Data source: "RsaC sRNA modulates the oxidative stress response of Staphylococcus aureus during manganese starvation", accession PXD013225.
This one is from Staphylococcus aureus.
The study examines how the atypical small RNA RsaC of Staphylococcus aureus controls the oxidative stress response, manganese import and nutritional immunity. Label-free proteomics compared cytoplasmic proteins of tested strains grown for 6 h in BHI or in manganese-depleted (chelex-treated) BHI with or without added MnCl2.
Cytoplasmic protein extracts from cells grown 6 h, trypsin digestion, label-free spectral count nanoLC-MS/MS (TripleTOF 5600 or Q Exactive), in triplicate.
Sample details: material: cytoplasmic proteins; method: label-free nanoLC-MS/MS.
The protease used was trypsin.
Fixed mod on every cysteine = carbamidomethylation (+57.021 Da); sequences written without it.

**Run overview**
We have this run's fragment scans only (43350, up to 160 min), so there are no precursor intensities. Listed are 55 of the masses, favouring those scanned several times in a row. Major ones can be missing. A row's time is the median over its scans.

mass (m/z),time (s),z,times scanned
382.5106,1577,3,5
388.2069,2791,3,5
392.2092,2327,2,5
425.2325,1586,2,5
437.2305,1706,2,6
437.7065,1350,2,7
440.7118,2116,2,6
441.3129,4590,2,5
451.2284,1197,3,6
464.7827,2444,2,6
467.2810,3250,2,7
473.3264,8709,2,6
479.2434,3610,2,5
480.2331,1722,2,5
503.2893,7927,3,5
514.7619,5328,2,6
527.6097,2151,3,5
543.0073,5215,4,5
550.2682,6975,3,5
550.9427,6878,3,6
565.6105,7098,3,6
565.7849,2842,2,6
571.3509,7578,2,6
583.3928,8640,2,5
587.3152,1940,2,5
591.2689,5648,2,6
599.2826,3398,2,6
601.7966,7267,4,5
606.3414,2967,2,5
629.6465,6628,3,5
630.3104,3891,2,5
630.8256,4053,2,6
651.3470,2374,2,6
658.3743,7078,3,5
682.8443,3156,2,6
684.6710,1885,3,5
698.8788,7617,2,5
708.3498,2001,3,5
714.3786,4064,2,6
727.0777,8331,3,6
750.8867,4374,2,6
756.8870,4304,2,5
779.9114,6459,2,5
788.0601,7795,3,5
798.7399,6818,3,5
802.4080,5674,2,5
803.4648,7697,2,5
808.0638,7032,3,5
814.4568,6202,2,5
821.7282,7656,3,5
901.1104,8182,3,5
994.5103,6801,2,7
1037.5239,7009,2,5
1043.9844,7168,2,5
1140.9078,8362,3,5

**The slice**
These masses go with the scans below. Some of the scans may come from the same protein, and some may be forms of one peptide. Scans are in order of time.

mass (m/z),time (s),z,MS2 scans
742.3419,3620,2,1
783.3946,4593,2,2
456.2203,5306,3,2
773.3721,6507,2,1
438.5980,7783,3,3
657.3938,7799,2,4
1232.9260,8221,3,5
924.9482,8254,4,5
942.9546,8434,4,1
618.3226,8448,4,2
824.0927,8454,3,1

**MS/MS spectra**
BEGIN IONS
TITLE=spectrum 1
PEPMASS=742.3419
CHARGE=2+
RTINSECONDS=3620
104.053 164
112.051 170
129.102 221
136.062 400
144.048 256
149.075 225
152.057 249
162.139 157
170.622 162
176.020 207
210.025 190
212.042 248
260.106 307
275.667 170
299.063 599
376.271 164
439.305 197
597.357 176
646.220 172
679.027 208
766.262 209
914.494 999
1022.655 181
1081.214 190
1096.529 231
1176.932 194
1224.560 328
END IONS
Suggested sequence: MQEYESQQAEIK (confidence 0.60) / other (confidence 0.40)
Fragment ions: 1224.560: y10; 260.106: b2; 129.102: y1-18; 104.053: immonium M

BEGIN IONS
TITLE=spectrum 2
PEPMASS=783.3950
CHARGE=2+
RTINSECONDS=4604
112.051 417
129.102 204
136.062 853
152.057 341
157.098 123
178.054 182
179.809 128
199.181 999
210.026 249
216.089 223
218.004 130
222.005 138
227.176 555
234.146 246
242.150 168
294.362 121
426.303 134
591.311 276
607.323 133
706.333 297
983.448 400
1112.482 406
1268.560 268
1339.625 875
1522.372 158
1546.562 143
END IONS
Suggested sequence: IIAGVENYDSGNVSK (confidence 0.99)
Fragment ions: 199.181: a2; 1339.625: y13; 227.176: b2; 1112.482: y10; 983.448: y9; 706.333: y7; 591.311: y6; 1268.560: y12; 234.146: y2; 129.102: y1-18; 242.150: IAG internal; 157.098: GV internal

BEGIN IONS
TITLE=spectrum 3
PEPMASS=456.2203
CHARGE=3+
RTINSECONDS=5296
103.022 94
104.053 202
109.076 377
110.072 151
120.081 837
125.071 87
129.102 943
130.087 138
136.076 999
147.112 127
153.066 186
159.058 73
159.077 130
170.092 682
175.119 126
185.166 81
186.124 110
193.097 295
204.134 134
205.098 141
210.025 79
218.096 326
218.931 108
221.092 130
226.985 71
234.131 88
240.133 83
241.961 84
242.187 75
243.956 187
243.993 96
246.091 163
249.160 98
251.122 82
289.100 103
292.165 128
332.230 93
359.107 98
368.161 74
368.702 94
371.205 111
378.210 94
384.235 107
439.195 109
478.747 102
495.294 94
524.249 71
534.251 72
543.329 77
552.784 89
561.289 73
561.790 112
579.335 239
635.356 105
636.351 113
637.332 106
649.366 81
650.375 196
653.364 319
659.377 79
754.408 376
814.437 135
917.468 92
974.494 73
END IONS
Suggested sequence: NMFGYTGTYKGK (confidence 0.99)
Fragment ions: 136.076: immonium Y; 129.102: y1-18; 120.081: immonium F; 754.408: y7; 218.096: a2; 653.364: y6; 104.053: immonium M; 246.091: b2; 130.087: y1-17; 204.134: y2; 147.112: y1; 186.124: y2-18; 635.356: y6-18; 478.747: y9-18^2; 368.702: y7-18^2; 495.294: y4; 332.230: y3; 917.468: y8; 368.161: FGY internal; 561.289: y10^2; 974.494: y9

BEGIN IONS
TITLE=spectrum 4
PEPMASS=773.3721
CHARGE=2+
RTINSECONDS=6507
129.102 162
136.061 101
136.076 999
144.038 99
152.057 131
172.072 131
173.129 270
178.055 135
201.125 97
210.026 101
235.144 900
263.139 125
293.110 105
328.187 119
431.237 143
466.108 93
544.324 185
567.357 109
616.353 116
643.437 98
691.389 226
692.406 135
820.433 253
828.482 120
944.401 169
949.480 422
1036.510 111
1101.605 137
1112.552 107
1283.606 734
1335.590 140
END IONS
Suggested sequence: YVGNYEEFIQQR (confidence 0.99)
Fragment ions: 136.076: immonium Y; 235.144: a2; 1283.606: y10; 949.480: y7; 820.433: y6; 691.389: y5; 544.324: y4; 431.237: y3; 172.072: GN internal; 263.139: b2; 1112.552: y8

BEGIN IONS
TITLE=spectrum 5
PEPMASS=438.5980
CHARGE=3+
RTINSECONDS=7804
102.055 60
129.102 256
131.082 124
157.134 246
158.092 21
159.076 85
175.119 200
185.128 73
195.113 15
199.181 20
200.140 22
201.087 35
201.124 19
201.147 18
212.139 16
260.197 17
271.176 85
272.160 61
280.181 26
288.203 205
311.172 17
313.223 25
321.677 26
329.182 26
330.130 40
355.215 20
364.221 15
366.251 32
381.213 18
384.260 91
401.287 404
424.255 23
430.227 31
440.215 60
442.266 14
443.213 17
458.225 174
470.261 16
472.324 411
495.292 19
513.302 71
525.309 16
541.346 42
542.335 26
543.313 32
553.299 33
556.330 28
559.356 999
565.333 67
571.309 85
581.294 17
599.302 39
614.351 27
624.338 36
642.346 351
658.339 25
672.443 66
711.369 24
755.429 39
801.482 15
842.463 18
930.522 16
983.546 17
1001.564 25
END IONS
Suggested sequence: AIKAEEISALLR (confidence 0.99)
Fragment ions: 559.356: y5; 472.324: y4; 401.287: y3; 642.346: b6; 157.134: a2; 288.203: y2; 175.119: y1; 458.225: KAEE internal; 131.082: SA-28 internal; 384.260: b4; 271.176: y2-17; 159.076: SA internal; 185.128: b2; 513.302: b5; 565.333: y10^2; 672.443: y6; 272.160: ISA internal; 102.055: immonium E; 541.346: y5-18; 330.130: AEE internal; 755.429: b7; 624.338: b6-18; 201.087: AE internal; 366.251: b4-18; 556.330: y10-18^2; 614.351: a6; 329.182: KAE internal; 280.181: y5^2; 542.335: y5-17; 321.677: b6^2; 313.223: b3; 1001.564: y9; 200.140: KA internal; 158.092: y1-17; 495.292: b5-18; 201.124: IS internal; 842.463: b8; 201.147: y3^2; 983.546: y9-18; 443.213: AEEI internal; 311.172: KAE-18 internal; 930.522: y8; 801.482: y7; 442.266: IKAE internal

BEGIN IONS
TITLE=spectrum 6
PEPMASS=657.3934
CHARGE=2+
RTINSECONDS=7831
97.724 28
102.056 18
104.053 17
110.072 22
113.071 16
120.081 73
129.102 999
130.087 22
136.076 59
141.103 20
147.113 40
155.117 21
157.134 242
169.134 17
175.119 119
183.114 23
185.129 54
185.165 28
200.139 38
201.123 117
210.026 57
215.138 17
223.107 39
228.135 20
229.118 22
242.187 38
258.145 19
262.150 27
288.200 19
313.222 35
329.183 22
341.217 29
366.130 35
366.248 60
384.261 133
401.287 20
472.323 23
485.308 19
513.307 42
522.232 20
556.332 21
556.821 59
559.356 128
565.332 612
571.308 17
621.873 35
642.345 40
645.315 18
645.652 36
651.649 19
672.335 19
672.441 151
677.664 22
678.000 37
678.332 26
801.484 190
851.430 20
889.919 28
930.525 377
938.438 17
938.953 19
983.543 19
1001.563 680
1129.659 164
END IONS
The same neutral mass as scan 5, in a different charge state and at about the same time. The peaks in common include that scan's y3, y4, y5, y6, y7, y8, y9 and y10^2.
Suggested sequence: AIKAEEISALLR (confidence 0.99)
Fragment ions: 1001.563: y9; 565.332: y10^2; 930.525: y8; 157.134: a2; 801.484: y7; 1129.659: y10; 672.441: y6; 384.261: b4; 559.356: y5; 175.119: y1; 201.123: IS internal; 366.248: b4-18; 556.821: y10-17^2; 185.129: b2; 513.307: b5; 642.345: b6; 200.139: KA internal; 242.187: IK internal; 621.873: y11^2; 313.222: b3; 183.114: IS-18 internal; 472.323: y4; 329.183: KAE internal; 556.332: y10-18^2; 401.287: y3; 983.543: y9-18; 485.308: a5; 288.200: y2; 102.056: immonium E

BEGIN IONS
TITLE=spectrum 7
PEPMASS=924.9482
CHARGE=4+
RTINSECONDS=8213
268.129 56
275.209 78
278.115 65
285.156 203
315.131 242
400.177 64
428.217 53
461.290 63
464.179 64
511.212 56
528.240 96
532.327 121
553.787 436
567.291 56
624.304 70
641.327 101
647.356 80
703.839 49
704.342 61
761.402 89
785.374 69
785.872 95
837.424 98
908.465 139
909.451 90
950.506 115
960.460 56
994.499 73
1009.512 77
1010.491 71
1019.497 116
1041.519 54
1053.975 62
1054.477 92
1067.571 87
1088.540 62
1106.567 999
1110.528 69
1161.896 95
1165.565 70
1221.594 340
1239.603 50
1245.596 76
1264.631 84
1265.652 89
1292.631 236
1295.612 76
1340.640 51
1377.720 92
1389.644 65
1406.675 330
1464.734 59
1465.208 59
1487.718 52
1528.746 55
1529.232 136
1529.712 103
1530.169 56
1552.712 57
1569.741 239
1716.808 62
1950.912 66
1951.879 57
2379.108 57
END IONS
Suggested sequence: NVADQIGATTHVGNVLSSDTFYNADPTFNDAWKK (confidence 0.99)
Fragment ions: 1106.567: y9; 553.787: y9^2; 1221.594: y10; 1406.675: y12; 315.131: ADQ internal; 1569.741: y13; 1292.631: y11; 285.156: b3; 908.465: y7; 532.327: y4; 1019.497: y28^3; 641.327: b6; 528.240: b5; 1161.896: y32^3; 785.872: y13^2 iso1; 1054.477: y18^2 iso1; 761.402: y6; 1264.631: b13; 647.356: y5; 275.209: y2; 1009.512: y8; 1245.596: y22^2; 624.304: b6-17; 1110.528: y19^2; 785.374: y13^2; 278.115: YN internal; 1389.644: y12-17; 464.179: YNAD internal; 461.290: y3; 1053.975: y18^2; 1716.808: y14; 704.342: y12^2 iso1; 1552.712: y13-17; 268.129: b3-17; 511.212: b5-17; 1528.746: y28^2; 428.217: ADQI internal; 703.839: y12^2

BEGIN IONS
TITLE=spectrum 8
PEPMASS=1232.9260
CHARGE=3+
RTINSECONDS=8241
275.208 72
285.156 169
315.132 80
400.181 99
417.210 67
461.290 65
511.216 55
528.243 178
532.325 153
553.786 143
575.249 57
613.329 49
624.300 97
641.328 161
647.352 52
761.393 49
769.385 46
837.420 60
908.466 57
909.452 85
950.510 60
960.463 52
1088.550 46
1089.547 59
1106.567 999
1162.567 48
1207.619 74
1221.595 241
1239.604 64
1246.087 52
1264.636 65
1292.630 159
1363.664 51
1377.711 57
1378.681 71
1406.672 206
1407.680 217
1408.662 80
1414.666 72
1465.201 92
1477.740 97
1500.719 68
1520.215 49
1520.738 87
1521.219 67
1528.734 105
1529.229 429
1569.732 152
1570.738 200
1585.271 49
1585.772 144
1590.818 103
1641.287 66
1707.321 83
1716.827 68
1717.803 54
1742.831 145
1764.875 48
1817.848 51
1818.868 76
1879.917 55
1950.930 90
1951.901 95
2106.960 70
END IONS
The same neutral mass as scan 7, at another charge and at about the same time. Recurring here: scan 7's y7, y9, y9^2, y10, y11, y12, y13 and y28^2.
Suggested sequence: NVADQIGATTHVGNVLSSDTFYNADPTFNDAWKK (confidence 0.99)
Fragment ions: 1106.567: y9; 1221.595: y10; 1407.680: y12 iso1; 1406.672: y12; 1570.738: y13 iso1; 528.243: b5; 285.156: b3; 641.328: b6; 1292.630: y11; 532.325: y4; 1569.732: y13; 1585.772: y29^2 iso1; 553.786: y9^2; 1528.734: y28^2; 1590.818: b16; 400.181: b4; 624.300: b6-17; 1477.740: b15; 315.132: ADQ internal; 1207.619: b12; 275.208: y2; 1378.681: b14; 2106.960: y18; 461.290: y3; 1264.636: b13; 1089.547: y9-17; 575.249: PTFND internal; 908.466: y7; 511.216: b5-17; 1879.917: b19; 647.352: y5; 1363.664: y24^2; 1817.848: y15; 613.329: a6; 1520.215: y28-17^2; 1585.271: y29^2; 761.393: y6; 1764.875: b18; 1088.550: y9-18; 769.385: b8

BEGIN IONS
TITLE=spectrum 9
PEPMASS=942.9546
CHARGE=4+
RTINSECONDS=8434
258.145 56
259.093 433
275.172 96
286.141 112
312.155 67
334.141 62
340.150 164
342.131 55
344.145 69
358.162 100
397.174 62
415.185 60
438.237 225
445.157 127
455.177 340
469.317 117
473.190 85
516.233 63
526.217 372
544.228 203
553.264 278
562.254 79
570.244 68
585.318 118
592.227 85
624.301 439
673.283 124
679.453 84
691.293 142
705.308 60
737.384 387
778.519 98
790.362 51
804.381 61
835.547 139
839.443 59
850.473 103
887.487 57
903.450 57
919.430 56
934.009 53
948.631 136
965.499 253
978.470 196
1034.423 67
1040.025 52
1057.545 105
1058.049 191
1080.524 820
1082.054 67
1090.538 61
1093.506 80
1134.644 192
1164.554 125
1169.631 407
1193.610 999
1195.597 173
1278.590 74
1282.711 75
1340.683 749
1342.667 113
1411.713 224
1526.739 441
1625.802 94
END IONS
Suggested sequence: AKNVADQIGATTHVGNVLSSDTFYNADPTFNDAWK via the M+1 peak (confidence 0.50) / other (confidence 0.50)
Fragment ions: 978.470: y8; 1164.554: y10; 1093.506: y9; 1278.590: y11; 1082.054: b22-17^2; 1090.538: b22^2; 1040.025: b21^2

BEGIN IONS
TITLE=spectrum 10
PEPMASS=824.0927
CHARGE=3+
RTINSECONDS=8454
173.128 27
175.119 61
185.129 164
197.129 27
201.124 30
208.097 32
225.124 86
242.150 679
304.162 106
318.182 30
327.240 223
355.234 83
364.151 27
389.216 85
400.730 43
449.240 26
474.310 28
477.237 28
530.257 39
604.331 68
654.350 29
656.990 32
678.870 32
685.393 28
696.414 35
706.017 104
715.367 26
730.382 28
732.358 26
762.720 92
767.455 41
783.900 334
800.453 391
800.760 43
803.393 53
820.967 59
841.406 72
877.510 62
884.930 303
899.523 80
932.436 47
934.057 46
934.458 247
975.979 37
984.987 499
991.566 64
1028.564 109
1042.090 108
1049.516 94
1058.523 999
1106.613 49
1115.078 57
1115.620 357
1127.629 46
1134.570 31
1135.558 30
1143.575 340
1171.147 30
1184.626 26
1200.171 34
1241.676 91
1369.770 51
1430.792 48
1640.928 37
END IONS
Suggested sequence: ALGIFTVSDHILRDEATTPEER (confidence 0.99)
Fragment ions: 1058.523: y18^2; 242.150: b3; 984.987: y17^2; 1143.575: y20^2; 783.900: y13^2; 884.930: y15^2; 934.458: y16^2; 327.240: a4; 185.129: b2; 304.162: y2; 1049.516: y18-18^2; 762.720: y20^3; 355.234: b4; 841.406: y14^2; 175.119: y1; 803.393: y7; 932.436: y8; 530.257: y4; 975.979: y17-18^2; 1134.570: y20-18^2; 201.124: TV internal; 318.182: GIF internal; 173.128: TV-28 internal; 715.367: y12^2; 732.358: y6
Apparently also in the isolation window: LQFTDILGTIKNVEVPVSQLEK, 3+, precursor 824.47. Ions: 389.216: b3; 604.331: y5; 800.453: y7; 899.523: y8; 1028.564: y9; 1127.629: y10; 1241.676: y11; 1369.770: y12; 1640.928: y15

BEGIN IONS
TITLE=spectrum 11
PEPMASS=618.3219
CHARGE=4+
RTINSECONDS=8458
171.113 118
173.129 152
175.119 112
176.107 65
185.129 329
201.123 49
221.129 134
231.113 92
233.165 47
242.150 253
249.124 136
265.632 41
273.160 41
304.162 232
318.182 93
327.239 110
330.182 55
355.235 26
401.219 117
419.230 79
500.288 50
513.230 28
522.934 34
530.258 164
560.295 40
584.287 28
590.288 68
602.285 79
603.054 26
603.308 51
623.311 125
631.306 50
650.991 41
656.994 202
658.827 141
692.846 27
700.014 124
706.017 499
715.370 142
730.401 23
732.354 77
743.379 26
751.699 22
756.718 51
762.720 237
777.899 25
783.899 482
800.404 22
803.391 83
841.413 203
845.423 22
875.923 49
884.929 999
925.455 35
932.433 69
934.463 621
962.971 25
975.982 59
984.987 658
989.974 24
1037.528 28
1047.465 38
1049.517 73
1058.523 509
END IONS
Same neutral mass as scan 10, at another charge and at about the same time. Shared peaks include that scan's y12^2, y13^2, y14^2, y15^2, y16^2, y17^2, y18^2 and y20^3.
Suggested sequence: ALGIFTVSDHILRDEATTPEER (confidence 0.99)
Fragment ions: 884.929: y15^2; 984.987: y17^2; 934.463: y16^2; 1058.523: y18^2; 706.017: y18^3; 783.899: y13^2; 185.129: b2; 242.150: b3; 762.720: y20^3; 304.162: y2; 841.413: y14^2; 656.994: y17^3; 530.258: y4; 173.129: TV-28 internal; 715.370: y12^2; 658.827: y11^2; 249.124: FT internal; 221.129: FT-28 internal; 623.311: y16^3; 171.113: LG internal; 175.119: y1; 327.239: a4; 318.182: GIF internal; 231.113: FT-18 internal; 803.391: y7; 602.285: y10^2; 419.230: GIFT internal; 732.354: y6; 1049.517: y18-18^2; 932.433: y8; 590.288: y15^3; 975.982: y17-18^2; 631.306: y5; 875.923: y15-18^2; 201.123: TV internal; 265.632: y4^2; 1047.465: y9; 925.455: y16-18^2; 522.934: y13^3; 513.230: y4-17; 355.235: b4

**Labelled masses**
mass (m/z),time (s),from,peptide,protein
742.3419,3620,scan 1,MQEYESQQAEIK (uncertain),"ATP-binding cassette domain-containing protein (A0A6A9GVT5), if the peptide is right"
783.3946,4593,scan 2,IIAGVENYDSGNVSK,ATP-binding cassette domain-containing protein (A0A6A9GVT5)
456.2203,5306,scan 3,NMFGYTGTYKGK,deoD
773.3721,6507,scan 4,YVGNYEEFIQQR,ATP-binding cassette domain-containing protein (A0A6A9GVT5)
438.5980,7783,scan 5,AIKAEEISALLR,atpA
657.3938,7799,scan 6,AIKAEEISALLR,atpA
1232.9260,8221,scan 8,NVADQIGATTHVGNVLSSDTFYNADPTFNDAWKK,deoD
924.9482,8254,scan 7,NVADQIGATTHVGNVLSSDTFYNADPTFNDAWKK,deoD
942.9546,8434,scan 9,AKNVADQIGATTHVGNVLSSDTFYNADPTFNDAWK via the M+1 peak (only a guess),"deoD, if the peptide is right"
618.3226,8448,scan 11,ALGIFTVSDHILRDEATTPEER,deoD
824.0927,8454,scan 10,ALGIFTVSDHILRDEATTPEER,deoD

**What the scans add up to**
- Scans 2 and 4: 2 peptides of ATP-binding cassette domain-containing protein (GAY51_09845, A0A6A9GVT5). These scans cover residues 48-62 and 244-255 of its 642 residues. Scan 1 may belong here too.
- Scans 3, 7, 8, 10 and 11: 3 peptides of Purine nucleoside phosphorylase DeoD-type (deoD, A0A0H3K0H1). These scans cover residues 47-58, 142-175 and 199-220 of its 236 residues. Scan 9 may belong here too.